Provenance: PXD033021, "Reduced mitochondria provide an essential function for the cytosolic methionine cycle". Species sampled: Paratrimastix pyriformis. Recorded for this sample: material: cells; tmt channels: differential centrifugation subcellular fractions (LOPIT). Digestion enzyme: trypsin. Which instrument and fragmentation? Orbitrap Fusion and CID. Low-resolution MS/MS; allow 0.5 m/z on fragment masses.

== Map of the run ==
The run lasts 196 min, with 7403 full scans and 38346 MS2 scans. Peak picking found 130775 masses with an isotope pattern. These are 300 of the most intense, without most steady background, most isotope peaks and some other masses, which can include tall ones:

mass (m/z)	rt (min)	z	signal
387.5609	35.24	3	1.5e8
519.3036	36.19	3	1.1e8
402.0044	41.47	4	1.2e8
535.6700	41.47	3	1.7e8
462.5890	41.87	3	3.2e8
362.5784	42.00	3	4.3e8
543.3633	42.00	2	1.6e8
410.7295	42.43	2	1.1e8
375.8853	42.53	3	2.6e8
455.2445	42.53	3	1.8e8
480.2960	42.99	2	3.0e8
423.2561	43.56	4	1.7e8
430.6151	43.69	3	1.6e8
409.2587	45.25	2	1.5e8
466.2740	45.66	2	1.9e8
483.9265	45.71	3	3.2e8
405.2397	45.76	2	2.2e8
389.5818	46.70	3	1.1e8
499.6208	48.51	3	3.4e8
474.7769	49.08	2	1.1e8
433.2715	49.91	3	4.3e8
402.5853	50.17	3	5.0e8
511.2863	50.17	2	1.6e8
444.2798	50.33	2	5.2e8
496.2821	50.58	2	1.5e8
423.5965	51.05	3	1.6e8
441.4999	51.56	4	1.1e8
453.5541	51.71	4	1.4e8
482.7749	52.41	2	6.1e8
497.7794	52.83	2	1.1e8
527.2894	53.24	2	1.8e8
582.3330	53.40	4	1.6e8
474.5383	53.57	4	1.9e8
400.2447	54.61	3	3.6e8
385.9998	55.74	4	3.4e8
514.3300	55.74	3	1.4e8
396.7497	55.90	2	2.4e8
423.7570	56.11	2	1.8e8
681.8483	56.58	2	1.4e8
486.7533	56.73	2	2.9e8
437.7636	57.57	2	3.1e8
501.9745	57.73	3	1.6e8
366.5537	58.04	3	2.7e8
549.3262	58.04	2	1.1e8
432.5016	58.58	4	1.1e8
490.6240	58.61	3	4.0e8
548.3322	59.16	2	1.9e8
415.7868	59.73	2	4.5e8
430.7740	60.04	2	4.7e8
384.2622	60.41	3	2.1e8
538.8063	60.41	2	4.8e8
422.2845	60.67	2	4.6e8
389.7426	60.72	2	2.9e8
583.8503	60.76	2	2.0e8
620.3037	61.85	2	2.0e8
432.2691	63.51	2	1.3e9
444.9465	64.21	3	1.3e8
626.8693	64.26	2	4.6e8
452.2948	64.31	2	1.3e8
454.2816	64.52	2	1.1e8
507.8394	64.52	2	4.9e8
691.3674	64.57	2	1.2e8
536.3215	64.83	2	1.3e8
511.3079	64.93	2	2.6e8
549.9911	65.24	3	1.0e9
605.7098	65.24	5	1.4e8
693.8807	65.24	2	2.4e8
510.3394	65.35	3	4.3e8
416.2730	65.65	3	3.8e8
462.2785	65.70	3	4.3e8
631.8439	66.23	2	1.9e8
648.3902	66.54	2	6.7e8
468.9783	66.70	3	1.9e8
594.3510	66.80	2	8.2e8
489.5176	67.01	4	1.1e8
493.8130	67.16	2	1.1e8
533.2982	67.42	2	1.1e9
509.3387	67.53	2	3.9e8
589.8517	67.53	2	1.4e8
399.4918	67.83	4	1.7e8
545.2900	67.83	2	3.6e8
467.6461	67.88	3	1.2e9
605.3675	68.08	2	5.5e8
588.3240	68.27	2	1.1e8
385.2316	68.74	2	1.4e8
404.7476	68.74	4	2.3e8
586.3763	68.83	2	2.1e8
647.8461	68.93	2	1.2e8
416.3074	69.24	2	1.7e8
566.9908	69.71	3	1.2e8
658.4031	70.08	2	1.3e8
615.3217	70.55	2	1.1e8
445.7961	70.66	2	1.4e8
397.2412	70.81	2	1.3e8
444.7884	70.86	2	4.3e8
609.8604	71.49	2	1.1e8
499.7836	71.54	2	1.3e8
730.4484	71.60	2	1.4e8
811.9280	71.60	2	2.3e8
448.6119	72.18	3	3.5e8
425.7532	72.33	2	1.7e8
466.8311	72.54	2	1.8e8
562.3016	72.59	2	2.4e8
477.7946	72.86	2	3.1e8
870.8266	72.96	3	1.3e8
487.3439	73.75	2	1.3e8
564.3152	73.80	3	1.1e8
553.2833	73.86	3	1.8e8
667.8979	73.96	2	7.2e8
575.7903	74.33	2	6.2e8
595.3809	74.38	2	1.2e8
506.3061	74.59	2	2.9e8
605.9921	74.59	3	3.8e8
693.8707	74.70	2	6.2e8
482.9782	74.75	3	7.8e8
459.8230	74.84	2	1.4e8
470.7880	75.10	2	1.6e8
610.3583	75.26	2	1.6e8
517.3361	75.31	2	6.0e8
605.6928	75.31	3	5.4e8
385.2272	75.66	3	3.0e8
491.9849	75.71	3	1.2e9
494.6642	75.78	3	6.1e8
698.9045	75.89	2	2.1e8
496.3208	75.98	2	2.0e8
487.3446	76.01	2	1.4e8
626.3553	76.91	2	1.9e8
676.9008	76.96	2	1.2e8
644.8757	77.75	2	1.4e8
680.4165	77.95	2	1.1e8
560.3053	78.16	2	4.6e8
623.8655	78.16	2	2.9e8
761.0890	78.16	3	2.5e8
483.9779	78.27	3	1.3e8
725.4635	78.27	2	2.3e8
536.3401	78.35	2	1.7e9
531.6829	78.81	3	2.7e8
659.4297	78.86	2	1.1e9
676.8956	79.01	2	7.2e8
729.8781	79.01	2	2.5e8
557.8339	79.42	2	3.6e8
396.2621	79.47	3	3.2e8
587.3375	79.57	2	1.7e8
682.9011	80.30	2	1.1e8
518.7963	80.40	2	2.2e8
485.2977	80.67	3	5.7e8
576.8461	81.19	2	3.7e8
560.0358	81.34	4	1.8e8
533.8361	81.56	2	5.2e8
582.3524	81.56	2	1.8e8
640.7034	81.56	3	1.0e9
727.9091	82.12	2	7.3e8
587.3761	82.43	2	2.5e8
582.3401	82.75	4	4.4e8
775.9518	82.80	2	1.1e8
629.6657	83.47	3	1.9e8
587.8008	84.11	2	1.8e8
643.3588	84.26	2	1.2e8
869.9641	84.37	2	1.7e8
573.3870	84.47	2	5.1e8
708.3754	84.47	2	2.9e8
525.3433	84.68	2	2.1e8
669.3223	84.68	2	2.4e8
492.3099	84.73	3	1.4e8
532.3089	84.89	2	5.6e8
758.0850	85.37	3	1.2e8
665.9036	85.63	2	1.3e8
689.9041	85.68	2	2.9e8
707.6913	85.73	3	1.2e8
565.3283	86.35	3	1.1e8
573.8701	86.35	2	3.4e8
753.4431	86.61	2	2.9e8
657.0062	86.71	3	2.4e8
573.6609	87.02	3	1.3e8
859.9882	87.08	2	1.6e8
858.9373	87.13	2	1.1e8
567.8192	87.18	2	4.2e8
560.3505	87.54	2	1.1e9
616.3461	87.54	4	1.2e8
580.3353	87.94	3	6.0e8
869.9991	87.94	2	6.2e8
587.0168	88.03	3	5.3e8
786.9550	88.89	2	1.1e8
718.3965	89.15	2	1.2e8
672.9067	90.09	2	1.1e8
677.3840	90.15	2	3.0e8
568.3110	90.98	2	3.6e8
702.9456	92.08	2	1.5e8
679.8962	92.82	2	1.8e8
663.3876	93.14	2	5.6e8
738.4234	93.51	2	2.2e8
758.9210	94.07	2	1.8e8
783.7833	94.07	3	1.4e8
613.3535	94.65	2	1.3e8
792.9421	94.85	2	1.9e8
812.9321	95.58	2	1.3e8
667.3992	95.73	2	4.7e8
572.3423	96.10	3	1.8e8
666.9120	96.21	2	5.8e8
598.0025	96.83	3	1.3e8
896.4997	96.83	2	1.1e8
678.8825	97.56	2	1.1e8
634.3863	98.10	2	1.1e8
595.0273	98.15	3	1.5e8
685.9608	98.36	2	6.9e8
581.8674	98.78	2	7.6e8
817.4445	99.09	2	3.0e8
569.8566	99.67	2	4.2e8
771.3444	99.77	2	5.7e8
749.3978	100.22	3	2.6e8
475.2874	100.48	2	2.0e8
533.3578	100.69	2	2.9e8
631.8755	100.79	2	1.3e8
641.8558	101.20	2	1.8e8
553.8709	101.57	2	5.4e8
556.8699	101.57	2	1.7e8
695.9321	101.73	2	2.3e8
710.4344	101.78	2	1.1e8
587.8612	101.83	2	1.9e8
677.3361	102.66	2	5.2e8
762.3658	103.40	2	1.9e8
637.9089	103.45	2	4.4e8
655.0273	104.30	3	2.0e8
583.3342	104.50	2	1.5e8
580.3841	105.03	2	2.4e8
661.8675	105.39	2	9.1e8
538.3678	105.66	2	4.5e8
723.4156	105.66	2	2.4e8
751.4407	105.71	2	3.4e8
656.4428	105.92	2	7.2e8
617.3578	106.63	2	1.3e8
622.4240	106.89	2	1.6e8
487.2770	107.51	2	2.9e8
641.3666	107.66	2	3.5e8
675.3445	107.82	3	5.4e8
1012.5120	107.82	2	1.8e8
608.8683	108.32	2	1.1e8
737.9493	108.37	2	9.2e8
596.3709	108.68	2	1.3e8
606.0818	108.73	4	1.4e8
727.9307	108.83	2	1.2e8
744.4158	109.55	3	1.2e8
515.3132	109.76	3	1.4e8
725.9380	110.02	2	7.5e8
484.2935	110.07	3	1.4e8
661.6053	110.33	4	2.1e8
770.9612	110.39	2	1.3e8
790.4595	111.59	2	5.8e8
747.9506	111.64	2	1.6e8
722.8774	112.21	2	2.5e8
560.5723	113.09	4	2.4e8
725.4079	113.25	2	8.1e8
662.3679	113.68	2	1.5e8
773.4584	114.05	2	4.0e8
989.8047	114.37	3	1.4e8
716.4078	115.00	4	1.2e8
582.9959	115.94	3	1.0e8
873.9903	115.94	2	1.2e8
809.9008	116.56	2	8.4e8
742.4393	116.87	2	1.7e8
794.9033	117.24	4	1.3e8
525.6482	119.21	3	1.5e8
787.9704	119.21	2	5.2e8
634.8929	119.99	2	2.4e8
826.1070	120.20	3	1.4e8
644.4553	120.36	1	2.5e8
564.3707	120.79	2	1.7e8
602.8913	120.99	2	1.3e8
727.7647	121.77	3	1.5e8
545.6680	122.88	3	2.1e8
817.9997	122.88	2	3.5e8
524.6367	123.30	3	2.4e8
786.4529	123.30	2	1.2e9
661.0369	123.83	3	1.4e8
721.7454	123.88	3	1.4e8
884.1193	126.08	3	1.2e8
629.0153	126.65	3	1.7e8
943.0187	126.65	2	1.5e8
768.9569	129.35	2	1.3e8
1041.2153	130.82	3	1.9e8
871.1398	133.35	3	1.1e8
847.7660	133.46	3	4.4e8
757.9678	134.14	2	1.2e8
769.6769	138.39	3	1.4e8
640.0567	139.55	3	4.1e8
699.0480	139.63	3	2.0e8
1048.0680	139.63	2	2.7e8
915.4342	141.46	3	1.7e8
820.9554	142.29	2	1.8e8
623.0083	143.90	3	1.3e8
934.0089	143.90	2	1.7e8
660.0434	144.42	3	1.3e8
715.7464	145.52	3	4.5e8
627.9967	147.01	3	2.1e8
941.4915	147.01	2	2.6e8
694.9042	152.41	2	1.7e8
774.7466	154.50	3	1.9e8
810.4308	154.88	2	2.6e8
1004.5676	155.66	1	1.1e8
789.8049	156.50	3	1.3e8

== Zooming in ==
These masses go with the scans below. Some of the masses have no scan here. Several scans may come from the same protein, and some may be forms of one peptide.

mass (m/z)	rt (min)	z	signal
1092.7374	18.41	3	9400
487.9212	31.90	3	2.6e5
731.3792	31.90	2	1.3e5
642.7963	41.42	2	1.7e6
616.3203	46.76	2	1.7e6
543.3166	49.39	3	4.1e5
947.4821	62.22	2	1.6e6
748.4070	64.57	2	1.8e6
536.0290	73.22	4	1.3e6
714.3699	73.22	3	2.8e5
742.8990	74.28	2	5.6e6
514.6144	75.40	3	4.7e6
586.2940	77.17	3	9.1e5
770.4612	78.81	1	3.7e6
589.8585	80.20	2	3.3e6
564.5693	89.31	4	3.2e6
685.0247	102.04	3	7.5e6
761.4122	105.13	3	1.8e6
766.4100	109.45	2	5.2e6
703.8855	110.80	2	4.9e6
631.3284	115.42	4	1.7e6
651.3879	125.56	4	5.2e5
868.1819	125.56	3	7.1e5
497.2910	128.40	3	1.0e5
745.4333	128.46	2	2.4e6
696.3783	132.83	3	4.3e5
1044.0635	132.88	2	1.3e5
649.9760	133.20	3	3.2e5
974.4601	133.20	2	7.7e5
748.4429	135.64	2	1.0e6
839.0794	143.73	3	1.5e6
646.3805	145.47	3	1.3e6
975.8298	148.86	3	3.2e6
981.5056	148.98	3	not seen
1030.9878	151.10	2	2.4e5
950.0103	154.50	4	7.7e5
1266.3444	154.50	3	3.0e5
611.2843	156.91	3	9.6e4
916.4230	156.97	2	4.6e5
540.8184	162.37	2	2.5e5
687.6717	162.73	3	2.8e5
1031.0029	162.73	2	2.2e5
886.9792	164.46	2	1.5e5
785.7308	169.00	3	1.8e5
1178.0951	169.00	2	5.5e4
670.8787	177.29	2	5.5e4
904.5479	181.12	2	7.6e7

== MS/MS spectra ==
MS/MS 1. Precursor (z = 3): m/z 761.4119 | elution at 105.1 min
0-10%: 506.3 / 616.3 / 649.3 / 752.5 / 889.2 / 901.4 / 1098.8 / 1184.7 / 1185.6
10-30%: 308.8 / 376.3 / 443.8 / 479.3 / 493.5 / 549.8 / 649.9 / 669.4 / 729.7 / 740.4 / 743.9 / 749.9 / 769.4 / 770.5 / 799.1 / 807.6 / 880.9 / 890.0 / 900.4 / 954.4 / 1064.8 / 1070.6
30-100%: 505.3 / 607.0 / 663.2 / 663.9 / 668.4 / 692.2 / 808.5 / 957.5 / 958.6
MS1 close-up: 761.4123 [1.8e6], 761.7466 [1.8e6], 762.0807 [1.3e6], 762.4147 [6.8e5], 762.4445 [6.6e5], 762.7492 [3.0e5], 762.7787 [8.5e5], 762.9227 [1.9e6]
Peaks accounted for:
b9²⁺: 607.0
b11²⁺: 692.2
y6: 957.5
b10²⁺: 663.2
y2: 505.3
y3: 668.4
y4: 769.4
b15²⁺: 954.4
b7²⁺: 493.5
b8²⁺: 549.8
y1: 376.3
y3 13C: 669.4
y6²⁺: 479.3
y5: 900.4
b13-H2O²⁺: 799.1
b6²⁺: 443.8
y4 13C: 770.5
y7: 1070.6
b14-NH3²⁺ or b14-H2O²⁺: 880.9
b3²⁺: 308.8
y8: 1184.7
y9²⁺: 649.3
y5 13C: 901.4
b3: 616.3
b8: 1098.8
y2 13C: 506.3
b14²⁺: 889.2
Matches: {"[+229.1629]-RDDGVNVINIGMTYEK[+229.1629]": "very high, 99%"}

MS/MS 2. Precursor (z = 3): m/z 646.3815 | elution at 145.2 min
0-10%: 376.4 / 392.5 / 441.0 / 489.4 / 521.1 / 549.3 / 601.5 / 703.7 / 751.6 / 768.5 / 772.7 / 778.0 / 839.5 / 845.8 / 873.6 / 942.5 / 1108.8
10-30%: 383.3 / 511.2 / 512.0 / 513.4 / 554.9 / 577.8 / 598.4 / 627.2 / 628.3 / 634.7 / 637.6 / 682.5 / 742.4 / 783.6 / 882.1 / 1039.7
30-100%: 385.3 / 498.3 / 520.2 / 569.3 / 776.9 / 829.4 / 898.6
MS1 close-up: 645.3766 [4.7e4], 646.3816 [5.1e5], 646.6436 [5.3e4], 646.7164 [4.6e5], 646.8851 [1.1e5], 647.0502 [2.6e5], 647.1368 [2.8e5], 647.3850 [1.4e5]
Peaks accounted for:
y9²⁺: 520.2
b6: 898.6
b12²⁺: 776.9
y3: 385.3
b7²⁺: 498.3
y7: 829.4
b4: 682.5
y6: 742.4
b14²⁺: 882.1
y9: 1039.7
b5: 783.6
y10²⁺: 577.8
b8²⁺: 554.9
y11²⁺: 628.3
b9²⁺: 598.4
y4: 513.4
y8: 942.5
b8: 1108.8
b7-H2O²⁺: 489.4
b5²⁺: 392.5
Matches: {"[+229.1629]-LLILTDPLSDNQPIR": "very high, 99%"}

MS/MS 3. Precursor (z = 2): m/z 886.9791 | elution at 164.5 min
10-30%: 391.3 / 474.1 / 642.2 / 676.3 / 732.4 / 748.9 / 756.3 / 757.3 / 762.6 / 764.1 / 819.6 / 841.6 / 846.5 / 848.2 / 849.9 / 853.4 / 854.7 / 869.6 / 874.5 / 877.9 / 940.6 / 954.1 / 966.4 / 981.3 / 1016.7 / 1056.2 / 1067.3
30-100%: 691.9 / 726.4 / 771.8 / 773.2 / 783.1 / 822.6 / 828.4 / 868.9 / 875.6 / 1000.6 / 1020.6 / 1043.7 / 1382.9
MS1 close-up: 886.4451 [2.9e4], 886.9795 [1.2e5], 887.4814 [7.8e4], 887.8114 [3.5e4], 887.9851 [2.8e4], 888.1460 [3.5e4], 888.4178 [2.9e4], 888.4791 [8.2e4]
Peaks accounted for:
b11: 1382.9
y7: 773.2
b7: 1000.6
y3: 391.3
p-H2O²⁺: 877.9
b5: 757.3
b2: 474.1
y6: 676.3
Matches: {"[+229.1629]-MIVAIENPADVC[+57.0215]IV": "high, 85%"}

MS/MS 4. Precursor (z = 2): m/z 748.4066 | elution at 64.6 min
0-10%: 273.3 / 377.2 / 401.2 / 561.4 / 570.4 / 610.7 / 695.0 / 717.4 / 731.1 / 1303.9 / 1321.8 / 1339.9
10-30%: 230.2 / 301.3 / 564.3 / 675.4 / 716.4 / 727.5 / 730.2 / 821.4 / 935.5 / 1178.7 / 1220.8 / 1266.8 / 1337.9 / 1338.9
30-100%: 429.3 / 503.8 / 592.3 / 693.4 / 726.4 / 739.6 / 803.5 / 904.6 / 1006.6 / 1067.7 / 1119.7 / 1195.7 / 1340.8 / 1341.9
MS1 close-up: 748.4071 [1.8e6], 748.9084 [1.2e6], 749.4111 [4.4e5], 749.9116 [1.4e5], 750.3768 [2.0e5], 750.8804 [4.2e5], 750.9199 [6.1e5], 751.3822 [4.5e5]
Peaks accounted for:
p-H2O²⁺: 739.6
y11: 1195.7
y10: 1067.7
b2: 429.3
b9: 1119.7
y9: 904.6
b8: 1006.6
y8: 803.5
b3: 592.3
b4: 693.4
b1: 301.3
b7: 935.5
b6: 821.4
a3: 564.3
b10: 1220.8
y11-NH3: 1178.7
y6 or b4-H2O: 675.4
b11: 1321.8
a1: 273.3
y5: 561.4
a2: 401.2
b11-H2O: 1303.9
y3: 377.2
Matches: {"[+229.1629]-AQYTGANALTTR": "very high, 99%"}

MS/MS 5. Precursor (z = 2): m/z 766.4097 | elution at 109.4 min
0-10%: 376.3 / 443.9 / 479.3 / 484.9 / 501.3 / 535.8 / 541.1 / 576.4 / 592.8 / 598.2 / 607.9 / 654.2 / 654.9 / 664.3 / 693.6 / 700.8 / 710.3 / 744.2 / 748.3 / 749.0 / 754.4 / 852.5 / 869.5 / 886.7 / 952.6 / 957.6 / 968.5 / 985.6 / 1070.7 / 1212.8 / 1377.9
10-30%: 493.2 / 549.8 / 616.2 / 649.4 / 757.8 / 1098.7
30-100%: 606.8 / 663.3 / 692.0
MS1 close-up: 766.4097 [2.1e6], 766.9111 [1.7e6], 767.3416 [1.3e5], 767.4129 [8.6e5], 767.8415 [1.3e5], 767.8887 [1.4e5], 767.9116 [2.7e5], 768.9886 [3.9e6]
Against scan 1, this peptide measures about 750.41 Da lighter. Recurring here: scan 1's b3, b6²⁺, b7²⁺, b8, b8²⁺, b9²⁺, b10²⁺ and b11²⁺.
Peaks accounted for:
b9²⁺: 606.8
b10²⁺: 663.3
b11²⁺: 692.0
p-H2O²⁺: 757.8
b3: 616.2
b8: 1098.7
b8²⁺: 549.8
b7²⁺: 493.2
b9-H2O²⁺ or b3-H2O: 598.2
b7: 985.6
b9: 1212.8
b6²⁺: 443.9
b2: 501.3
b6: 886.7
a8: 1070.7
b6-NH3: 869.5
a7: 957.6
b5-H2O: 754.4
b7-NH3: 968.5
Matches: {"[+229.1629]-RDDGVNVINIGM": "very high, 99%"}

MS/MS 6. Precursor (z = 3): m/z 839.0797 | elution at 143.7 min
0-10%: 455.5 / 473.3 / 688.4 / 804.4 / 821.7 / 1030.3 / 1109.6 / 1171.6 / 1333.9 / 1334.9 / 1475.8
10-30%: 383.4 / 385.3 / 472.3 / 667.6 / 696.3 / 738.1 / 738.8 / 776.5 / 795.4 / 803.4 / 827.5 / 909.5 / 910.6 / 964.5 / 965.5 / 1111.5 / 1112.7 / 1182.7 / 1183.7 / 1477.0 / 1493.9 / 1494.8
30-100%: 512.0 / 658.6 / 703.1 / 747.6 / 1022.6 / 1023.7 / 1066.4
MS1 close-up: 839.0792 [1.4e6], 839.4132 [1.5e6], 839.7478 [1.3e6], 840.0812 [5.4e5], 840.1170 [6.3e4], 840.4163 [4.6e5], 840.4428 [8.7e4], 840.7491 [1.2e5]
Peaks accounted for: no ion series assigned
Matches: unassigned

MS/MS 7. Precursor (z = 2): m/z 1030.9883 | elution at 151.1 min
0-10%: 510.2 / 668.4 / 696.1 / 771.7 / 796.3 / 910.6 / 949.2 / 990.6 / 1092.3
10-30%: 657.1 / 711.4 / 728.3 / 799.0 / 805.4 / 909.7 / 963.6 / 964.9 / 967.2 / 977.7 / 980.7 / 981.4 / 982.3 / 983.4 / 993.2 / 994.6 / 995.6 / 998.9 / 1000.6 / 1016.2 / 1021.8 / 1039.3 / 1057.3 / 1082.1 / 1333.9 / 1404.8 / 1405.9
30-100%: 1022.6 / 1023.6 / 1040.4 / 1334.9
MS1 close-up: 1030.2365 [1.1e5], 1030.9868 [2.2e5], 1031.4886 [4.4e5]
Peaks accounted for:
b6: 909.7
y6: 728.3
y9: 1039.3
b11: 1404.8
b11 13C: 1405.9
a7: 994.6
y5: 657.1
b6 13C: 910.6
y4: 510.2
a4: 668.4
Matches: {"[+229.1629]-ESSYVNIPTIAFC[+57.0215]DTD": "high, 85%"}

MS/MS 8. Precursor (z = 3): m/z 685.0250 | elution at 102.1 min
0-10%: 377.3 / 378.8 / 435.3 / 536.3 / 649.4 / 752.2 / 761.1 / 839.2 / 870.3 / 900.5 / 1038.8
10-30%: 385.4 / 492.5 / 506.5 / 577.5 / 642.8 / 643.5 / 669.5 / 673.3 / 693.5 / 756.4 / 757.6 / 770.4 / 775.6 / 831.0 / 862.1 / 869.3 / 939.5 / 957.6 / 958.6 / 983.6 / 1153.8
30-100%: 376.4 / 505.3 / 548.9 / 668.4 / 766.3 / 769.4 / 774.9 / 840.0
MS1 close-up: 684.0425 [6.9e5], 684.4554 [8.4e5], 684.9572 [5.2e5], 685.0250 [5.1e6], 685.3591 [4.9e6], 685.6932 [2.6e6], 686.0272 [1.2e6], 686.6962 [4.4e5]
Compared with scan 1, the neutral mass is about 229.16 Da lighter. The peaks in common include that scan's y1, y2, y3, y4, y5, y6 and y9²⁺. Moved by the same mass, divided by the ion's charge: scan 1's b7²⁺ to 378.8, b8 to 869.3, b8²⁺ to 435.3, b9²⁺ to 492.5, b10²⁺ to 548.9.
Peaks accounted for:
y2: 505.3
y3: 668.4
b14²⁺: 774.9
y1: 376.4
b10²⁺: 548.9
y4: 769.4
y2 13C: 506.5
b11²⁺: 577.5
b7: 756.4
y3 13C: 669.5
y6: 957.6
b9: 983.6
b12²⁺: 642.8
b9²⁺: 492.5
b13²⁺: 693.5
y4²⁺: 385.4
y4 13C: 770.4
b11: 1153.8
y6-H2O: 939.5
y6 13C: 958.6
b8: 869.3
b8²⁺: 435.3
y1 13C: 377.3
b7²⁺: 378.8
y5: 900.5
y9²⁺: 649.4
Matches: {"RDDGVNVINIGMTYEK[+229.1629]": "very high, 99%"}

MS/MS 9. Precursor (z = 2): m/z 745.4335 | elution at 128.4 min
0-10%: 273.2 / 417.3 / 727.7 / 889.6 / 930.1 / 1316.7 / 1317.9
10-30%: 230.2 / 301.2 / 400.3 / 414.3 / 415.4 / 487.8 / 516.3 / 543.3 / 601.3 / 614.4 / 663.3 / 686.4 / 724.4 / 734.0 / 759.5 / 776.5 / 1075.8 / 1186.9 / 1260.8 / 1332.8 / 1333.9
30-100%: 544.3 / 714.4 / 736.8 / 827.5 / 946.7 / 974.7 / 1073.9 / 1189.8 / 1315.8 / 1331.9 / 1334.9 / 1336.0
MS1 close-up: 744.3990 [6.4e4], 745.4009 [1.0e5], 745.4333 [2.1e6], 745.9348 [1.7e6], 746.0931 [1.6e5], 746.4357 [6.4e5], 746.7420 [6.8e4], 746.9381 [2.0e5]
Peaks accounted for:
p-H2O²⁺: 736.8
b6: 827.5
b7: 974.7
y8: 946.7
b8: 1073.9
b5: 714.4
b10: 1315.8
y10: 1189.8
b3: 544.3
y4 or a3: 516.3
b9: 1186.9
y9: 1075.8
y6: 776.5
y5: 663.3
b2: 415.4
b4: 601.3
b1: 301.2
y3-NH3: 400.3
a5: 686.4
y6-NH3: 759.5
b10 13C: 1316.7
y7: 889.6
y3: 417.3
a1: 273.2
Matches: {"[+229.1629]-ANEGLLFVLER": "very high, 99%"}

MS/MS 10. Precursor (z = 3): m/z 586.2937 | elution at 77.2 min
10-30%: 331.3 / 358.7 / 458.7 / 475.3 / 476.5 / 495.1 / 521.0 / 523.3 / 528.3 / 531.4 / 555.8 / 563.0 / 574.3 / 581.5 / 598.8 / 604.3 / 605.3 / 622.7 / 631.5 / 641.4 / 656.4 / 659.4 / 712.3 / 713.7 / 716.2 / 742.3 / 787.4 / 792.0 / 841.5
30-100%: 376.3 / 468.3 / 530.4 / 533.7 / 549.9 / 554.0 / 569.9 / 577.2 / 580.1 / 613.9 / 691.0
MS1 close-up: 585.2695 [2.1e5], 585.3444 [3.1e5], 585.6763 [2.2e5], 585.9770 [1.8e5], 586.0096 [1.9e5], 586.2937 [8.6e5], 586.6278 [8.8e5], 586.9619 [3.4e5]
Peaks accounted for:
y10²⁺: 549.9
y4: 468.3
b5-H2O: 641.4
b5: 659.4
b12²⁺: 713.7
y6: 712.3
y3: 331.3
b6: 716.2
b4: 528.3
b9²⁺: 523.3
y7: 841.5
y5: 581.5
b14²⁺: 792.0
b7: 787.4
b8²⁺: 458.7
b13²⁺: 742.3
Matches: {"[+229.1629]-GSPGMGAEEMLHGVR": "very high, 99%"}

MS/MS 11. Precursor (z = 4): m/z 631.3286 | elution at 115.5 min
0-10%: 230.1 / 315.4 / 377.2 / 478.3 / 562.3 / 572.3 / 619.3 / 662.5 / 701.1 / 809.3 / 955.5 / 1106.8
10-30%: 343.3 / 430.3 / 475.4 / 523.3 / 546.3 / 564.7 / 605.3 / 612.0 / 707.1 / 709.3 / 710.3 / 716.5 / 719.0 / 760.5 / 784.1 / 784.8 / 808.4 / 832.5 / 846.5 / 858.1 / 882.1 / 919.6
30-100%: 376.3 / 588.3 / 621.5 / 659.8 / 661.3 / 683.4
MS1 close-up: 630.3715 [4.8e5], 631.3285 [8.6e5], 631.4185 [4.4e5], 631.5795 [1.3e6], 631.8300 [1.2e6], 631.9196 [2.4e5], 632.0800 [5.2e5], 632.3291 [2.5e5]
Peaks accounted for:
b15³⁺: 659.8
b16³⁺: 683.4
b13³⁺: 588.3
y1: 376.3
y4: 661.3
b14³⁺: 621.5
y2: 475.4
b12³⁺: 564.7
y13²⁺: 858.1
y11²⁺: 719.0
b4: 709.3
y3: 546.3
b5: 808.4
b12²⁺: 846.5
y12³⁺: 523.3
b13²⁺: 882.1
y12²⁺: 784.8
b17³⁺: 716.5
y14³⁺: 605.3
y5: 760.5
b6²⁺: 478.3
y13³⁺: 572.3
b3: 562.3
y1 13C: 377.2
b6: 955.5
b5 13C: 809.3
Matches: {"[+229.1629]-NFAFVFMDTHDHAVDAVK[+229.1629]": "very high, 99%"}

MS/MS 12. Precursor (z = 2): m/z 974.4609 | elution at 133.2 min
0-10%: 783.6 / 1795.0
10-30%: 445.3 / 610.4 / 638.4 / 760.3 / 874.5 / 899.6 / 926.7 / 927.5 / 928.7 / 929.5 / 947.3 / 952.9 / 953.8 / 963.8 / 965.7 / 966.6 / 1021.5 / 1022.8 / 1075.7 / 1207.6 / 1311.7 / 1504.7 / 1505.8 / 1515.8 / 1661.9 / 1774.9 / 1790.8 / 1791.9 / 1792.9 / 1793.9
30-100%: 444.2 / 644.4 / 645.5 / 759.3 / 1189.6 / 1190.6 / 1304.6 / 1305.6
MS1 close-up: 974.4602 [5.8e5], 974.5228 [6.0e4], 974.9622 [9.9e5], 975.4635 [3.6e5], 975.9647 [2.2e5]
Peaks accounted for:
y6: 644.4
b9: 1304.6
y7: 759.3
b8: 1189.6
y6 13C: 645.5
y4: 444.2
y7 13C: 760.3
b6: 927.5
y9: 1021.5
y14: 1661.9
b4: 638.4
p-H2O²⁺: 965.7
y4 13C: 445.3
b11: 1504.7
y8: 874.5
a4: 610.4
a6: 899.6
Matches: {"[+229.1629]-GFGFC[+57.0215]EFDDAEGVLR": "very high, 99%"}

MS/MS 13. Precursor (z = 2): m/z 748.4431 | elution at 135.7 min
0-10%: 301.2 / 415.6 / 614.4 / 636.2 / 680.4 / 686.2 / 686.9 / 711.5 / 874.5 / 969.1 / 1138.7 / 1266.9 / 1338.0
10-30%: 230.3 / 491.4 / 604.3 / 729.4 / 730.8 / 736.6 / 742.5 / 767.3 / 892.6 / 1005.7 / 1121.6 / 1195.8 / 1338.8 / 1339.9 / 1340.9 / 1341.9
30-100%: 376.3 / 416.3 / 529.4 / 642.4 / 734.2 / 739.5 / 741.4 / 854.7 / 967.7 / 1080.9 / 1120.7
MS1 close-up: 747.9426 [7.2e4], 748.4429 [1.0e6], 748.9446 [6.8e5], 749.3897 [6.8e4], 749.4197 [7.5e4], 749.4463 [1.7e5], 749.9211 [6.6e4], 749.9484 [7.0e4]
Peaks accounted for:
b8: 1120.7
y1: 376.3
b2: 416.3
y5: 854.7
y7: 1080.9
b4: 642.4
p-H2O²⁺: 739.5
y6: 967.7
b3: 529.4
y2: 491.4
b5: 729.4
y3: 604.3
y8: 1195.8
b7: 1005.7
b6: 892.6
b8 13C: 1121.6
b6-H2O: 874.5
b1: 301.2
a4: 614.4
b5-H2O: 711.5
Matches: {"[+229.1629]-ADLLSYLDK[+229.1629]": "very high, 99%"}

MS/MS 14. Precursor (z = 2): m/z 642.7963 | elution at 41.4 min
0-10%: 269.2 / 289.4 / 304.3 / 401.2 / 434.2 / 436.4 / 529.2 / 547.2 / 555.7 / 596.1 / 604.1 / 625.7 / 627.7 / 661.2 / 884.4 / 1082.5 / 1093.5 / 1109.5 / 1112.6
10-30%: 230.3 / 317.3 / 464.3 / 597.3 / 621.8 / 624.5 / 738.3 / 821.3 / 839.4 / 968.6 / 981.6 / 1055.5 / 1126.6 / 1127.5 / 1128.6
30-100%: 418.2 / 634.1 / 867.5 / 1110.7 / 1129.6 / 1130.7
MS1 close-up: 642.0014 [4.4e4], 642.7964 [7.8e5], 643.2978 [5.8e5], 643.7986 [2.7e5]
Peaks accounted for:
p-H2O²⁺: 634.1
b5: 867.5
b7: 1110.7
y3: 418.2
b3: 624.5
y7: 968.6
b4: 738.3
b2: 464.3
b6: 981.6
y6: 821.3
a5: 839.4
b1: 317.3
y4: 547.2
y3-NH3: 401.2
y5: 661.2
a7: 1082.5
a2: 436.4
y4-H2O: 529.2
y2: 304.3
a1: 289.4
b7-NH3: 1093.5
Matches: {"[+229.1629]-SFC[+57.0215]NENER": "very high, 99%"}

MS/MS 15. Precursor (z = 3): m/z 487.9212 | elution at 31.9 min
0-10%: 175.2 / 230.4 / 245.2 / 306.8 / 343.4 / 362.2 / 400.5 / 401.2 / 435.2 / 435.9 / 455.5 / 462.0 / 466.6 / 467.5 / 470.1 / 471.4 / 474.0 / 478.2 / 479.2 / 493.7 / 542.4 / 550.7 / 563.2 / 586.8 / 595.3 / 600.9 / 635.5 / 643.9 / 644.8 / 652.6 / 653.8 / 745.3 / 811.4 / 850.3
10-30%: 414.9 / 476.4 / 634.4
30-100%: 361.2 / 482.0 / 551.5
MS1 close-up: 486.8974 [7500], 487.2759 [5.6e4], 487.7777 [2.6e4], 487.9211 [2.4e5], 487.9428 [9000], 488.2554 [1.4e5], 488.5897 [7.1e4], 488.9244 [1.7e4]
Peaks accounted for:
b8²⁺: 551.5
p-H2O³⁺: 482.0
y3: 361.2
y4: 476.4
b5²⁺: 414.9
y6: 634.4
b9²⁺: 600.9
b10²⁺: 644.8
y3 13C: 362.2
y5: 563.2
y1: 175.2
a2: 455.5
b3²⁺: 306.8
y2-NH3: 245.2
b7²⁺: 493.7
Matches: {"[+229.1629]-RPESEASDVSR": "very high, 99%"}

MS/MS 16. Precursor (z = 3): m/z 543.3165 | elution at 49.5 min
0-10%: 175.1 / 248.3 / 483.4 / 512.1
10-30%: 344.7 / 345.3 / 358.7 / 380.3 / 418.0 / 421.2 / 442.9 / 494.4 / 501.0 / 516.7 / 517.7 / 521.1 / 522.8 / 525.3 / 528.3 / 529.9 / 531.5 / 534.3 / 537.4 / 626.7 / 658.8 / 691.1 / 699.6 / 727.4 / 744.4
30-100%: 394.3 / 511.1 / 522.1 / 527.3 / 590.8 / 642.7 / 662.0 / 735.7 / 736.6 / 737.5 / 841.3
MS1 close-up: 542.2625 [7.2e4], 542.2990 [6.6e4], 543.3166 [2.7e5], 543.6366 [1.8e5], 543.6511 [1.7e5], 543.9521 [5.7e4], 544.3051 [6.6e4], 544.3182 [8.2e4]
Peaks accounted for:
b6²⁺: 527.3
b9²⁺: 662.0
b3²⁺: 394.3
y8: 841.3
b7²⁺: 590.8
y8²⁺: 421.2
p-H2O³⁺: 537.4
b2²⁺: 358.7
b10²⁺: 727.4
y7: 744.4
b4²⁺: 442.9
y1: 175.1
Matches: {"[+229.1629]-EK[+229.1629]APPAQAAMR": "high, 95%"}

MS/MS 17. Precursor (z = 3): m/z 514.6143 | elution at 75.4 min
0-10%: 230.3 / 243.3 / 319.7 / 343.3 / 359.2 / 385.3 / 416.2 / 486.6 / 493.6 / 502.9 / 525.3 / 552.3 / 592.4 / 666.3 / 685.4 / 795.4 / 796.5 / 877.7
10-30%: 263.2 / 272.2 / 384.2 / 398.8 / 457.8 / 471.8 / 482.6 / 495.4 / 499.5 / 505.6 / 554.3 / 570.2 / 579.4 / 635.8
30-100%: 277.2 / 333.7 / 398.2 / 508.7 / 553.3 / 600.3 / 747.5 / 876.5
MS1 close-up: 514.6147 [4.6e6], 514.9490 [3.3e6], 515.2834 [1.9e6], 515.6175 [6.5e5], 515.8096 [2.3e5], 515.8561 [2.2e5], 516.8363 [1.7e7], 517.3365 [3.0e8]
Peaks accounted for:
b5²⁺: 398.2
y6: 747.5
b3: 553.3
p-H2O³⁺: 508.7
b4²⁺: 333.7
y7: 876.5
y5: 600.3
b3²⁺: 277.2
b6²⁺: 471.8
y4: 499.5
b8²⁺: 579.4
y2: 272.2
y8²⁺: 495.4
b9²⁺: 635.8
b8-H2O²⁺: 570.2
b3 13C: 554.3
b2: 416.2
y10²⁺: 592.4
b4: 666.3
y7 13C: 877.7
b1: 359.2
a3: 525.3
b5: 795.4
Matches: {"[+229.1629]-EGHLEFTNIPR": "very high, 99%"}

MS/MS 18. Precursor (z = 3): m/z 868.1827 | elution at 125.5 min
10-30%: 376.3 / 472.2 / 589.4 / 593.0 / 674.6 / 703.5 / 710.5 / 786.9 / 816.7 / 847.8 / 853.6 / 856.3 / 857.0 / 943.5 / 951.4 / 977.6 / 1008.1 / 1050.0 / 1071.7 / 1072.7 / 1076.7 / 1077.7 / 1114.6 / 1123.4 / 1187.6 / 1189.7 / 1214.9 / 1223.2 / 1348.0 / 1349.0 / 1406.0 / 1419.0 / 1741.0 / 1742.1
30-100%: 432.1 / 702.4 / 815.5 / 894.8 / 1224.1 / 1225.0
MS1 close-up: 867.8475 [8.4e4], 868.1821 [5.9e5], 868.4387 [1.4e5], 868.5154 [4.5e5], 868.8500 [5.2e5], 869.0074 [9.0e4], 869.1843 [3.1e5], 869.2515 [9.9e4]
Peaks accounted for:
y3²⁺: 432.1
b5: 815.5
b4: 702.4
y13²⁺: 894.8
b3: 589.4
b5 13C: 816.7
y8²⁺: 674.6
y1: 376.3
y4: 977.6
y14²⁺: 951.4
y5: 1076.7
b8: 1071.7
b7: 943.5
b4 13C: 703.5
b9²⁺: 593.0
y8: 1348.0
y6: 1189.7
y15²⁺: 1008.1
b16²⁺: 1050.0
y5 13C: 1077.7
y9: 1419.0
b15: 1741.0
y12-H2O²⁺: 857.0
Matches: {"[+229.1629]-ETELIGAQIAGTLVDK[+229.1629]EK[+229.1629]": "very high, 99%"}

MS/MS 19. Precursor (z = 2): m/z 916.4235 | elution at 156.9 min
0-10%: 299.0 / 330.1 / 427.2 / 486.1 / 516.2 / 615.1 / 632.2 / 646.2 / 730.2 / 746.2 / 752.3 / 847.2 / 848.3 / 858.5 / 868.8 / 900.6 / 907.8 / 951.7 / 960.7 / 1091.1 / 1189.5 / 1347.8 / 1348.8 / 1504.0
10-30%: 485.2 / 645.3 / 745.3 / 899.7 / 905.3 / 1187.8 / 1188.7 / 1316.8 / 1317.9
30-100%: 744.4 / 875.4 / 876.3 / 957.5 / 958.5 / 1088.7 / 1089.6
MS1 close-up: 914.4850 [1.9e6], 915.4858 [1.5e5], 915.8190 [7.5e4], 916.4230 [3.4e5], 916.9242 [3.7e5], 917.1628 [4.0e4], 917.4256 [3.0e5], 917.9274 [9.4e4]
Peaks accounted for:
y7: 957.5
b7: 875.4
y8: 1088.7
b7 13C: 876.3
b6: 744.4
y9: 1187.8
y3: 485.2
y10: 1316.8
b5: 645.3
b3: 330.1
b7-NH3: 858.5
b4: 516.2
b11: 1347.8
y4: 632.2
y3 13C: 486.1
b11 13C: 1348.8
Matches: {"AEEWEVMPDLFFYR": "very high, 99%"}

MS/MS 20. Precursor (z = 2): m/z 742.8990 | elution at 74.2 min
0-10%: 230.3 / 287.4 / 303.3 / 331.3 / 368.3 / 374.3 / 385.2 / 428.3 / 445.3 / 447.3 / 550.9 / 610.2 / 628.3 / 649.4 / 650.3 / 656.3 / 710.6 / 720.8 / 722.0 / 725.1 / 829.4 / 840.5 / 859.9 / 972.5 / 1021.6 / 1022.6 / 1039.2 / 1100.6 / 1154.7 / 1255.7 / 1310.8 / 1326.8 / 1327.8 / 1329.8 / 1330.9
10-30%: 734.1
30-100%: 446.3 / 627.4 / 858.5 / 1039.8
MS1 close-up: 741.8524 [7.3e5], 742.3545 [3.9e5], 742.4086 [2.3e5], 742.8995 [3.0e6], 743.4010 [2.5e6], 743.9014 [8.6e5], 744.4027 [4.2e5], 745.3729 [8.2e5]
Relative to scan 2, the neutral mass is about 452.34 Da lighter. Recurring here: scan 2's y3, y7 and y9. Shifted by that mass: that scan's b5 to 331.3 (b1 here), b6 to 446.3 (b2 here), b8 to 656.3 (b4 here).
Peaks accounted for:
y9: 1039.8
b2: 446.3
y5: 627.4
b6: 858.5
p-H2O²⁺: 734.1
b8: 1100.6
b1: 331.3
y10: 1154.7
b4: 656.3
b2 13C: 447.3
y3-NH3: 368.3
y7: 829.4
b2-H2O: 428.3
b10: 1310.8
y3: 385.2
b7: 972.5
a1: 303.3
b6-H2O: 840.5
Matches: {"[+229.1629]-TDPLSDNQPIR": "very high, 99%"}

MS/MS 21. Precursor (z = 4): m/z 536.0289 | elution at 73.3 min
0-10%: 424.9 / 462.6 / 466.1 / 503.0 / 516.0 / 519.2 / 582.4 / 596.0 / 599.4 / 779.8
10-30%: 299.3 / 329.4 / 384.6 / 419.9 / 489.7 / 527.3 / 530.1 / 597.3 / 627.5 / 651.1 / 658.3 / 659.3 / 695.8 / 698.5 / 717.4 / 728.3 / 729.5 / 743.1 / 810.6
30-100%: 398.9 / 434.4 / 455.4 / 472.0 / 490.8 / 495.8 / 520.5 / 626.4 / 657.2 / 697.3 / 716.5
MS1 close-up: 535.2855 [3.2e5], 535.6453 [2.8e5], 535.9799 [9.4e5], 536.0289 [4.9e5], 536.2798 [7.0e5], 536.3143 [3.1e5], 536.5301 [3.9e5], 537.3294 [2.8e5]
Peaks accounted for:
b12³⁺: 495.8
y5: 657.2
b10³⁺: 434.4
y13²⁺: 716.5
b3: 597.3
b10²⁺: 651.1
y6: 728.3
y8²⁺: 489.7
y5 13C: 658.3
b3²⁺: 299.3
b12²⁺: 743.1
b6²⁺: 419.9
b9²⁺: 582.4
y10²⁺: 596.0
b8-H2O²⁺ or y14³⁺: 516.0
Matches: {"[+229.1629]-DDHLGALPDHLAPQQER": "very high, 99%"}

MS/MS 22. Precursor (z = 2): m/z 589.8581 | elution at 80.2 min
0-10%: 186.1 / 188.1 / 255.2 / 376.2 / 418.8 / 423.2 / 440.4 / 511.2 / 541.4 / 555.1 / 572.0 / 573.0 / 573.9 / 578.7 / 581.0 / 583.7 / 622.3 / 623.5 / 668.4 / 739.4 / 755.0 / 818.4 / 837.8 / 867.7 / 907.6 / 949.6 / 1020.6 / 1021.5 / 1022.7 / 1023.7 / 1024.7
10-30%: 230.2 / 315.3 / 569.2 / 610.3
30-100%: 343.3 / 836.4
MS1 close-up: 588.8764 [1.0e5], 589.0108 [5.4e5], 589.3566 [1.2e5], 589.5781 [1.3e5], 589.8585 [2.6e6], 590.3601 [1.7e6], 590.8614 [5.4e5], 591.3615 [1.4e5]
Peaks accounted for:
y8: 836.4
b1 or y3: 343.3
a1: 315.3
y6: 610.3
b3: 569.2
y7 or b5: 739.4
b7: 907.6
y2-NH3: 255.2
p-H2O²⁺: 581.0
b4: 668.4
y5: 511.2
Matches: {"[+229.1629]-IPEVAPAPR": "very high, 99%"}

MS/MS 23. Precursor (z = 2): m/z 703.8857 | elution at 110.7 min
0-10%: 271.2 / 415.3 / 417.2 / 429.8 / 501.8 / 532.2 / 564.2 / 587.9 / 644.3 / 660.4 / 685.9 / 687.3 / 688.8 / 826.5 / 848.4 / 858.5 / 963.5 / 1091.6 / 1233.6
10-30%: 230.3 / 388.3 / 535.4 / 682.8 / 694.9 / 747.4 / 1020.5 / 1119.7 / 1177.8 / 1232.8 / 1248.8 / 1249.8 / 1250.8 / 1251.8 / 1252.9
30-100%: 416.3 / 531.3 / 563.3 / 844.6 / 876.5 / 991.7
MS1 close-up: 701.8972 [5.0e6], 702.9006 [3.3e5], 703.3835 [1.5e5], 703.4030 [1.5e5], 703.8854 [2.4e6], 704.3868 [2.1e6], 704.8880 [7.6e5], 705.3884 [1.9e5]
Peaks accounted for:
y8: 844.6
y9: 991.7
b2: 563.3
b1: 416.3
y5: 531.3
b5: 876.5
p-H2O²⁺: 694.9
b8: 1119.7
b9: 1232.8
a1: 388.3
a2: 535.4
b7: 1020.5
y7 or b4: 747.4
b2 13C: 564.2
a5: 848.4
b6: 963.5
y2-NH3: 271.2
b1 13C: 417.2
y5 13C: 532.2
a8: 1091.6
b9 13C: 1233.6
b5-H2O: 858.5
y8-H2O: 826.5
Matches: {"[+229.1629]-WFPSESGVLR": "very high, 99%"}

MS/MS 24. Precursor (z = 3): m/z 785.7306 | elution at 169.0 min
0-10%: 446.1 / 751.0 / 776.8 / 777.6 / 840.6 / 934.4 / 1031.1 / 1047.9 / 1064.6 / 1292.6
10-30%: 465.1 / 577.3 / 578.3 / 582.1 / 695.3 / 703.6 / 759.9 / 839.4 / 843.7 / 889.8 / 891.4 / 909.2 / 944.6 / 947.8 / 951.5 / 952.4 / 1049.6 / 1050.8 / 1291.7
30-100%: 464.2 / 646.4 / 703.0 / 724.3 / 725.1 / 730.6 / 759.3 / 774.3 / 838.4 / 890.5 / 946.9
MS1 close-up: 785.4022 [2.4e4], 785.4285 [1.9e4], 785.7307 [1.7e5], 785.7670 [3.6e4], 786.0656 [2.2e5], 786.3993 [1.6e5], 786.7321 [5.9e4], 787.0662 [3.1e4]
Peaks accounted for:
b9²⁺: 646.4
b10²⁺: 703.0
y3: 464.2
b14²⁺: 946.9
b11²⁺: 759.3
y6: 838.4
y5: 724.3
y4: 577.3
y7: 951.5
b8²⁺: 582.1
y6 13C: 839.4
b7: 1049.6
b9: 1291.7
y3 13C: 465.1
y4 13C: 578.3
y3-H2O: 446.1
y8: 1064.6
b9 13C: 1292.6
Matches: {"[+229.1629]-EFLGEEDLELINFIC[+57.0215]ER": "very high, 99%"}

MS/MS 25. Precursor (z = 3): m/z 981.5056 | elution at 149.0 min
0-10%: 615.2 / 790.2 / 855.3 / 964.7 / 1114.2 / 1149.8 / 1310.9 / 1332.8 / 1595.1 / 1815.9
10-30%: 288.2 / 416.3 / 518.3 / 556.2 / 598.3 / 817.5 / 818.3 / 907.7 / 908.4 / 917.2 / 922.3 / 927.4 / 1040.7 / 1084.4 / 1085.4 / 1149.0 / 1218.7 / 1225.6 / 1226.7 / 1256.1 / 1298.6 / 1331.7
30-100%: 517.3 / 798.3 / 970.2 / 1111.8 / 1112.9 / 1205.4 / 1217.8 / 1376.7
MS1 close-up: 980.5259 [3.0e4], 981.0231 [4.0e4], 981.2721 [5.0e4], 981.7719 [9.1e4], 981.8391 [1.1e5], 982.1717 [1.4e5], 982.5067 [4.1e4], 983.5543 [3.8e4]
Peaks accounted for:
b8: 1111.8
y4: 517.3
b13²⁺: 798.3
b8 13C: 1112.9
b7: 1040.7
y3: 416.3
y2: 288.2
y4 13C: 518.3
b14²⁺: 855.3
Matches: {"[+229.1629]-NEVILELAPEEGANPEDDM[+15.9949]LTQLR isolated at M+1": "low, 60%", "[+229.1629]-NEVILELAPEEGAN[+0.9840]PEDDM[+15.9949]LTQLR": "very low, 5%"}

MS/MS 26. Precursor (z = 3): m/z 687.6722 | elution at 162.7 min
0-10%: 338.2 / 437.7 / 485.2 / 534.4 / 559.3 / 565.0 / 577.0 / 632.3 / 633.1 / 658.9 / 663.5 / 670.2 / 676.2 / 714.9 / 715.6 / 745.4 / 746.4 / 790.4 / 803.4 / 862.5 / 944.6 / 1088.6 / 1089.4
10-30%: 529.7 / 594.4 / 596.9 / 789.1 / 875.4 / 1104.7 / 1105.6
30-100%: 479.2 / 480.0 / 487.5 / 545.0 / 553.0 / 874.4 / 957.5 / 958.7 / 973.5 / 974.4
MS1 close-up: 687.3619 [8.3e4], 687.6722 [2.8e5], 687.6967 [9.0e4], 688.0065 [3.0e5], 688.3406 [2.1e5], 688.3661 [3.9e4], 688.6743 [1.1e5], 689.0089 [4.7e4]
Relative to scan 19, this peptide measures about 229.16 Da heavier. The peaks in common include that scan's y3, y4, y7 and y8. Shifted by that mass: that scan's b3 to 559.3, b5 to 874.4, b6 to 973.5, b7 to 1104.7.
Peaks accounted for:
b6²⁺: 487.5
y7: 957.5
y7²⁺: 479.2
b6: 973.5
b7²⁺: 553.0
y8²⁺: 545.0
b5: 874.4
b6 13C: 974.4
b7: 1104.7
b11²⁺: 789.1
b5 13C: 875.4
b7 13C: 1105.6
y9²⁺: 594.4
y10²⁺ or b9²⁺: 658.9
b5²⁺: 437.7
y8: 1088.6
y3: 485.2
y4: 632.3
b12²⁺: 862.5
b3: 559.3
y2: 338.2
Matches: {"[+229.1629]-AEEWEVMPDLFFYR": "very high, 99%"}

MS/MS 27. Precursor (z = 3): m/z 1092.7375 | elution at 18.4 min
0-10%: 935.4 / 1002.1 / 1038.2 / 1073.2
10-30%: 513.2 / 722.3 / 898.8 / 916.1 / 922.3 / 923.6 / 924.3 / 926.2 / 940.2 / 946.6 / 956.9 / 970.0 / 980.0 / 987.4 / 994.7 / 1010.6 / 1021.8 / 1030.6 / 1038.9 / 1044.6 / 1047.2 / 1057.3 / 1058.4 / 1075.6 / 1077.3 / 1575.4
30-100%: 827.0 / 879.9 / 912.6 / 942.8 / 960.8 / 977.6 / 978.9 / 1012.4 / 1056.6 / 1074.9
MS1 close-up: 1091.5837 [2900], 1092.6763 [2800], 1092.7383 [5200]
Peaks accounted for: no ion series assigned
Matches: unassigned

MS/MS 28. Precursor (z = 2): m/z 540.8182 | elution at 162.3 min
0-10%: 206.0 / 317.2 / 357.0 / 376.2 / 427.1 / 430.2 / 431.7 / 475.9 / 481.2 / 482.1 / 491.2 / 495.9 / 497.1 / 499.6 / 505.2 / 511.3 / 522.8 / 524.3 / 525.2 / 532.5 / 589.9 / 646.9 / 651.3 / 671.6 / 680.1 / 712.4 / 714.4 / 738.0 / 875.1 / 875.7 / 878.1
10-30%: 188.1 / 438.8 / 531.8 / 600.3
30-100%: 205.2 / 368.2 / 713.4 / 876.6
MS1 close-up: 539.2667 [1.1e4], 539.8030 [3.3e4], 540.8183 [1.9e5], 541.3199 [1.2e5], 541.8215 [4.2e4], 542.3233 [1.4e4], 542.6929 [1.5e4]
Peaks accounted for:
b6: 876.6
b5: 713.4
y1: 205.2
y2: 368.2
y1-NH3: 188.1
b4: 600.3
p-H2O²⁺: 531.8
y3: 481.2
b5 13C: 714.4
b1: 317.2
y3 13C: 482.1
Matches: {"[+229.1629]-SIGLLYW": "very high, 98%"}

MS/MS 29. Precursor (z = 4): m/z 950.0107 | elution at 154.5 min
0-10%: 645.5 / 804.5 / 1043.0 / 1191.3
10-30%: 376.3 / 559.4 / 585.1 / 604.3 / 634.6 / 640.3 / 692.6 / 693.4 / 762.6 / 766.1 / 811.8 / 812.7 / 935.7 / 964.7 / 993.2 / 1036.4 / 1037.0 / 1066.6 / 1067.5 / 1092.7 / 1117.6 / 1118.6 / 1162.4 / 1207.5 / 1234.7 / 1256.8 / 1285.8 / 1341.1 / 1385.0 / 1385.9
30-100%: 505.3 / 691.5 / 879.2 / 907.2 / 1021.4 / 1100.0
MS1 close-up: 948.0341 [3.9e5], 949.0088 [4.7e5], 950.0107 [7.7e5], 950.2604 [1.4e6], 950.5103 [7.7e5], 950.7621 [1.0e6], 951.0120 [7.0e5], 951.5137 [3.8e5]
Peaks accounted for:
b17²⁺: 1021.4
b15²⁺: 907.2
y14²⁺: 879.2
y4: 691.5
y18²⁺: 1100.0
y2: 505.3
y8²⁺: 559.4
y16²⁺: 993.2
b11: 1385.0
y4 13C: 692.6
y8: 1117.6
y20²⁺: 1207.5
y8 13C: 1118.6
y15²⁺: 935.7
y3: 604.3
b11 13C: 1385.9
b16²⁺: 964.7
y21²⁺: 1256.8
y1: 376.3
b10: 1285.8
y12²⁺: 766.1
y17²⁺: 1043.0
y5: 804.5
y10²⁺: 645.5
Matches: {"[+229.1629]-EILEQSGISVVSQNVDLPELQGDPTDISVEK[+229.1629]": "very high, 99%"}

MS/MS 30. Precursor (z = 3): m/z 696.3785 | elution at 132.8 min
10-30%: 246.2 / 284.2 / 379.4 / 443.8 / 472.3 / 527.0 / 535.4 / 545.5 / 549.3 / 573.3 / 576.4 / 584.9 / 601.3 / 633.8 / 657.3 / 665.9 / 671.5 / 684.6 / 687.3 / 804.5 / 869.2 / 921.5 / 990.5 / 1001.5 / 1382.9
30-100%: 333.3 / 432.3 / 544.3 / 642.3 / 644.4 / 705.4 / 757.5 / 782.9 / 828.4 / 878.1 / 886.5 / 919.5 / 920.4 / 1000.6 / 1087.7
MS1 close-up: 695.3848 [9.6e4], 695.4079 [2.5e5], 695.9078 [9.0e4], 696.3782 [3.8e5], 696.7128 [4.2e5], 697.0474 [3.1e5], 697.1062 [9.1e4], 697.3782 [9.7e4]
Against scan 3, the neutral mass is about 314.17 Da heavier. Recurring here: that scan's b5, b7 and b11. Shifted by that mass: that scan's y3 to 705.4 (y6 here), y6 to 990.5 (y9 here), y7 to 1087.7 (y10 here).
Peaks accounted for:
b14²⁺: 878.1
y10²⁺: 544.3
y6: 705.4
b7: 1000.6
b10²⁺: 642.3
y3: 333.3
b5: 757.5
b4: 644.4
b6: 886.5
y10: 1087.7
b13²⁺: 828.4
y4: 432.3
y8: 919.5
y7: 804.5
y11²⁺: 601.3
b6²⁺: 443.8
y10-H2O²⁺: 535.4
b9²⁺: 584.9
b8²⁺: 549.3
b5²⁺: 379.4
b7 13C: 1001.5
y2: 246.2
y12²⁺: 665.9
b11: 1382.9
b14-H2O²⁺: 869.2
b3: 573.3
y9: 990.5
Matches: {"[+229.1629]-MIVAIENPADVC[+57.0215]IVSAR": "very high, 99%"}

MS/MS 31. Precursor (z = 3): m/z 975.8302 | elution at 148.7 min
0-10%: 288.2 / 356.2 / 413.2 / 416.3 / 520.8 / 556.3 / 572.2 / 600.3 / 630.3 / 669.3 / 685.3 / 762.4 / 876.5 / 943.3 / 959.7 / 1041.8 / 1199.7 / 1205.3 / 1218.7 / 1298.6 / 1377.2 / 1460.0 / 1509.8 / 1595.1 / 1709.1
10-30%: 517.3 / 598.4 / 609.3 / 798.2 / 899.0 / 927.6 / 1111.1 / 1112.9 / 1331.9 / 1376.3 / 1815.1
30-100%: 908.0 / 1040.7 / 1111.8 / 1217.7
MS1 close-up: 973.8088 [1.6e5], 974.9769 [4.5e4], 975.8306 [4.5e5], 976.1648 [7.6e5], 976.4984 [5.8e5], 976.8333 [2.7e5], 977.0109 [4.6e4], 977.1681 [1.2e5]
Peaks accounted for:
b8: 1111.8
y10: 1217.7
y16²⁺: 908.0
b7: 1040.7
b13²⁺: 798.2
y4: 517.3
b23²⁺: 1376.3
b6: 927.6
y11: 1331.9
b8 13C: 1112.9
y16-H2O²⁺: 899.0
y16: 1815.1
y10²⁺: 609.3
y5: 630.3
b4: 685.3
y17²⁺: 943.3
y10 13C: 1218.7
b3: 572.2
b12²⁺: 762.4
b20²⁺: 1205.3
b14: 1709.1
y3: 416.3
b7 13C: 1041.8
y10-H2O: 1199.7
b13: 1595.1
y7: 876.5
y13: 1460.0
y2: 288.2
Matches: {"[+229.1629]-NEVILELAPEEGANPEDDMLTQLR": "very high, 99%"}

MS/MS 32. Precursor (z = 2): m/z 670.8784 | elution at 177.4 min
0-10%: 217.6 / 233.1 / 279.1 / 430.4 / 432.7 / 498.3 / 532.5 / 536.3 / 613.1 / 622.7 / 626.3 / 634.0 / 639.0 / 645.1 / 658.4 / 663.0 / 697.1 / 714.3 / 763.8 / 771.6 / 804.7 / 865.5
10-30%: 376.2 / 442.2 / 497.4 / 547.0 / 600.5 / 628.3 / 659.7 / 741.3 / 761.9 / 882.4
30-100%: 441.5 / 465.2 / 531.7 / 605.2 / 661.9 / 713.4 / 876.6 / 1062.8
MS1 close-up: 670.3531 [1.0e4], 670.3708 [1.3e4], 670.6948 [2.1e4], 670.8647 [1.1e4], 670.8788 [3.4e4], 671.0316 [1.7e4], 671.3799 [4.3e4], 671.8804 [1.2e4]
Compared with scan 28, the neutral mass is about 260.12 Da heavier. The peaks in common include that scan's b4, b5 and b6. Shifted by that mass: that scan's y1 to 465.2 (y3 here), y2 to 628.3 (y4 here), y3 to 741.3 (y5 here).
Peaks accounted for:
b6: 876.6
b5: 713.4
p-H2O²⁺: 661.9
b7: 1062.8
y3: 465.2
y4: 628.3
b4: 600.5
y5: 741.3
b5 13C: 714.3
y2: 279.1
b2: 430.4
Matches: {"[+229.1629]-SIGLLYWM[+15.9949]L": "very high, 99%"}

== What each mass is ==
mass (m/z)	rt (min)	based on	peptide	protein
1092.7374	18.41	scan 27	unknown	-
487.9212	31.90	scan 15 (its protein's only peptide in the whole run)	[+229.1629]-RPESEASDVSR	Uncharacterized protein (A0ABQ8UFB6) (rests on one peptide)
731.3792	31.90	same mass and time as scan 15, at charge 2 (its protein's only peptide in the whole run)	[+229.1629]-RPESEASDVSR	Uncharacterized protein (A0ABQ8UFB6) (rests on one peptide)
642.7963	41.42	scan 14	[+229.1629]-SFC[+57.0215]NENER	FACT complex subunit SSRP1 (A0ABQ8UTF3)
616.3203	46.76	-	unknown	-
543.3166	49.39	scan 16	[+229.1629]-EK[+229.1629]APPAQAAMR	RNA-binding protein 25 (A0ABQ8U8Z2)
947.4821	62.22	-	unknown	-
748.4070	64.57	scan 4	[+229.1629]-AQYTGANALTTR	Small ribosomal subunit protein uS2 (A0ABQ8UFG5)
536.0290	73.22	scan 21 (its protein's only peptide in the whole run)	[+229.1629]-DDHLGALPDHLAPQQER	Hydrolase (A0ABQ8UVR1) (rests on one peptide)
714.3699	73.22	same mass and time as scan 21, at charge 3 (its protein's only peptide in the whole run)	[+229.1629]-DDHLGALPDHLAPQQER	Hydrolase (A0ABQ8UVR1) (rests on one peptide)
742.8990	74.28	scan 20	[+229.1629]-TDPLSDNQPIR	Small ribosomal subunit protein uS2 (A0ABQ8UFG5)
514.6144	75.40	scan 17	[+229.1629]-EGHLEFTNIPR	FACT complex subunit SSRP1 (A0ABQ8UTF3)
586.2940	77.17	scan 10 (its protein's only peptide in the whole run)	[+229.1629]-GSPGMGAEEMLHGVR	Uncharacterized protein (A0ABQ8UC00) (rests on one peptide)
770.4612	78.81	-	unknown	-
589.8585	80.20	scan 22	[+229.1629]-IPEVAPAPR	RNA-binding protein 25 (A0ABQ8U8Z2)
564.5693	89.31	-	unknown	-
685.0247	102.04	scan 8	RDDGVNVINIGMTYEK[+229.1629]	Small ribosomal subunit protein uS2 (A0ABQ8UFG5)
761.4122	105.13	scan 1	[+229.1629]-RDDGVNVINIGMTYEK[+229.1629]	Small ribosomal subunit protein uS2 (A0ABQ8UFG5)
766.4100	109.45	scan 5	[+229.1629]-RDDGVNVINIGM	Small ribosomal subunit protein uS2 (A0ABQ8UFG5)
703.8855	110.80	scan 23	[+229.1629]-WFPSESGVLR	Small ribosomal subunit protein uS2 (A0ABQ8UFG5)
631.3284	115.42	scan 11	[+229.1629]-NFAFVFMDTHDHAVDAVK[+229.1629]	RNA recognition motif domain (A0ABQ8UXD5)
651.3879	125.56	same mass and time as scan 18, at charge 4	[+229.1629]-ETELIGAQIAGTLVDK[+229.1629]EK[+229.1629]	RNA-binding protein 25 (A0ABQ8U8Z2)
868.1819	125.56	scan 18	[+229.1629]-ETELIGAQIAGTLVDK[+229.1629]EK[+229.1629]	RNA-binding protein 25 (A0ABQ8U8Z2)
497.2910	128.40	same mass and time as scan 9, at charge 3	[+229.1629]-ANEGLLFVLER	FACT complex subunit SSRP1 (A0ABQ8UTF3)
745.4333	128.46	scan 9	[+229.1629]-ANEGLLFVLER	FACT complex subunit SSRP1 (A0ABQ8UTF3)
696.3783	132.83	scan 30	[+229.1629]-MIVAIENPADVC[+57.0215]IVSAR	Small ribosomal subunit protein uS2 (A0ABQ8UFG5)
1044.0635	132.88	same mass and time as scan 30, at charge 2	[+229.1629]-MIVAIENPADVC[+57.0215]IVSAR	Small ribosomal subunit protein uS2 (A0ABQ8UFG5)
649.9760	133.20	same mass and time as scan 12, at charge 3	[+229.1629]-GFGFC[+57.0215]EFDDAEGVLR	RNA-binding protein 25 (A0ABQ8U8Z2)
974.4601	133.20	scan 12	[+229.1629]-GFGFC[+57.0215]EFDDAEGVLR	RNA-binding protein 25 (A0ABQ8U8Z2)
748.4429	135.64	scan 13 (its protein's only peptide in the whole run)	[+229.1629]-ADLLSYLDK[+229.1629]	GTP cyclohydrolase 1 type 2 (A0ABQ8UP69) (rests on one peptide)
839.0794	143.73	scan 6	unknown	-
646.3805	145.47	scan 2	[+229.1629]-LLILTDPLSDNQPIR	Small ribosomal subunit protein uS2 (A0ABQ8UFG5)
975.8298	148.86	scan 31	[+229.1629]-NEVILELAPEEGANPEDDMLTQLR	FACT complex subunit SSRP1 (A0ABQ8UTF3)
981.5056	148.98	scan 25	[+229.1629]-NEVILELAPEEGANPEDDM[+15.9949]LTQLR isolated at M+1 (uncertain)	FACT complex subunit SSRP1 (A0ABQ8UTF3), if the peptide is right
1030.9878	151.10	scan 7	[+229.1629]-ESSYVNIPTIAFC[+57.0215]DTD	Small ribosomal subunit protein uS2 (A0ABQ8UFG5)
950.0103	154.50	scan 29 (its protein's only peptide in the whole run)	[+229.1629]-EILEQSGISVVSQNVDLPELQGDPTDISVEK[+229.1629]	Inosine triphosphate pyrophosphatase (A0ABQ8UFI1) (rests on one peptide)
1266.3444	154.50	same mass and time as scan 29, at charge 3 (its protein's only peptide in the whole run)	[+229.1629]-EILEQSGISVVSQNVDLPELQGDPTDISVEK[+229.1629]	Inosine triphosphate pyrophosphatase (A0ABQ8UFI1) (rests on one peptide)
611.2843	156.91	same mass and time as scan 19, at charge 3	AEEWEVMPDLFFYR	Small ribosomal subunit protein uS2 (A0ABQ8UFG5)
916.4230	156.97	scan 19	AEEWEVMPDLFFYR	Small ribosomal subunit protein uS2 (A0ABQ8UFG5)
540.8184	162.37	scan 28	[+229.1629]-SIGLLYW	Small ribosomal subunit protein uS2 (A0ABQ8UFG5)
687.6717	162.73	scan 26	[+229.1629]-AEEWEVMPDLFFYR	Small ribosomal subunit protein uS2 (A0ABQ8UFG5)
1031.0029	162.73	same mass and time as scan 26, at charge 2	[+229.1629]-AEEWEVMPDLFFYR	Small ribosomal subunit protein uS2 (A0ABQ8UFG5)
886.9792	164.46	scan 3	[+229.1629]-MIVAIENPADVC[+57.0215]IV	Small ribosomal subunit protein uS2 (A0ABQ8UFG5)
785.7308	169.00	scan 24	[+229.1629]-EFLGEEDLELINFIC[+57.0215]ER	RNA-binding protein 25 (A0ABQ8U8Z2)
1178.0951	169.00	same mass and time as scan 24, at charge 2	[+229.1629]-EFLGEEDLELINFIC[+57.0215]ER	RNA-binding protein 25 (A0ABQ8U8Z2)
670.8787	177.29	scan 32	[+229.1629]-SIGLLYWM[+15.9949]L	Small ribosomal subunit protein uS2 (A0ABQ8UFG5)
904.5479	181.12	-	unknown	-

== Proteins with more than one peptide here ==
- Scans 1, 2, 3, 4, 5, 7, 8, 19, 20, 23, 26, 28, 30 and 32: 12 peptides of Small ribosomal subunit protein uS2 (PAPYR_6278, A0ABQ8UFG5). These scans cover residues 14-23, 353-368, 375-391, 402-413, 432-462, 481-489 and 503-516 of its 589 residues.
- Scans 9, 14, 17 and 31: 4 peptides of FACT complex subunit SSRP1 (PAPYR_2412, A0ABQ8UTF3). These scans cover residues 161-184, 377-384, 397-407 and 512-522 of its 668 residues. Scan 25 may belong here too.
- Scans 12, 16, 18, 22 and 24: 5 peptides of RNA-binding protein 25 (PAPYR_11312, A0ABQ8U8Z2). These scans cover residues 87-101, 189-206, 273-281, 414-424 and 535-551 of its 594 residues.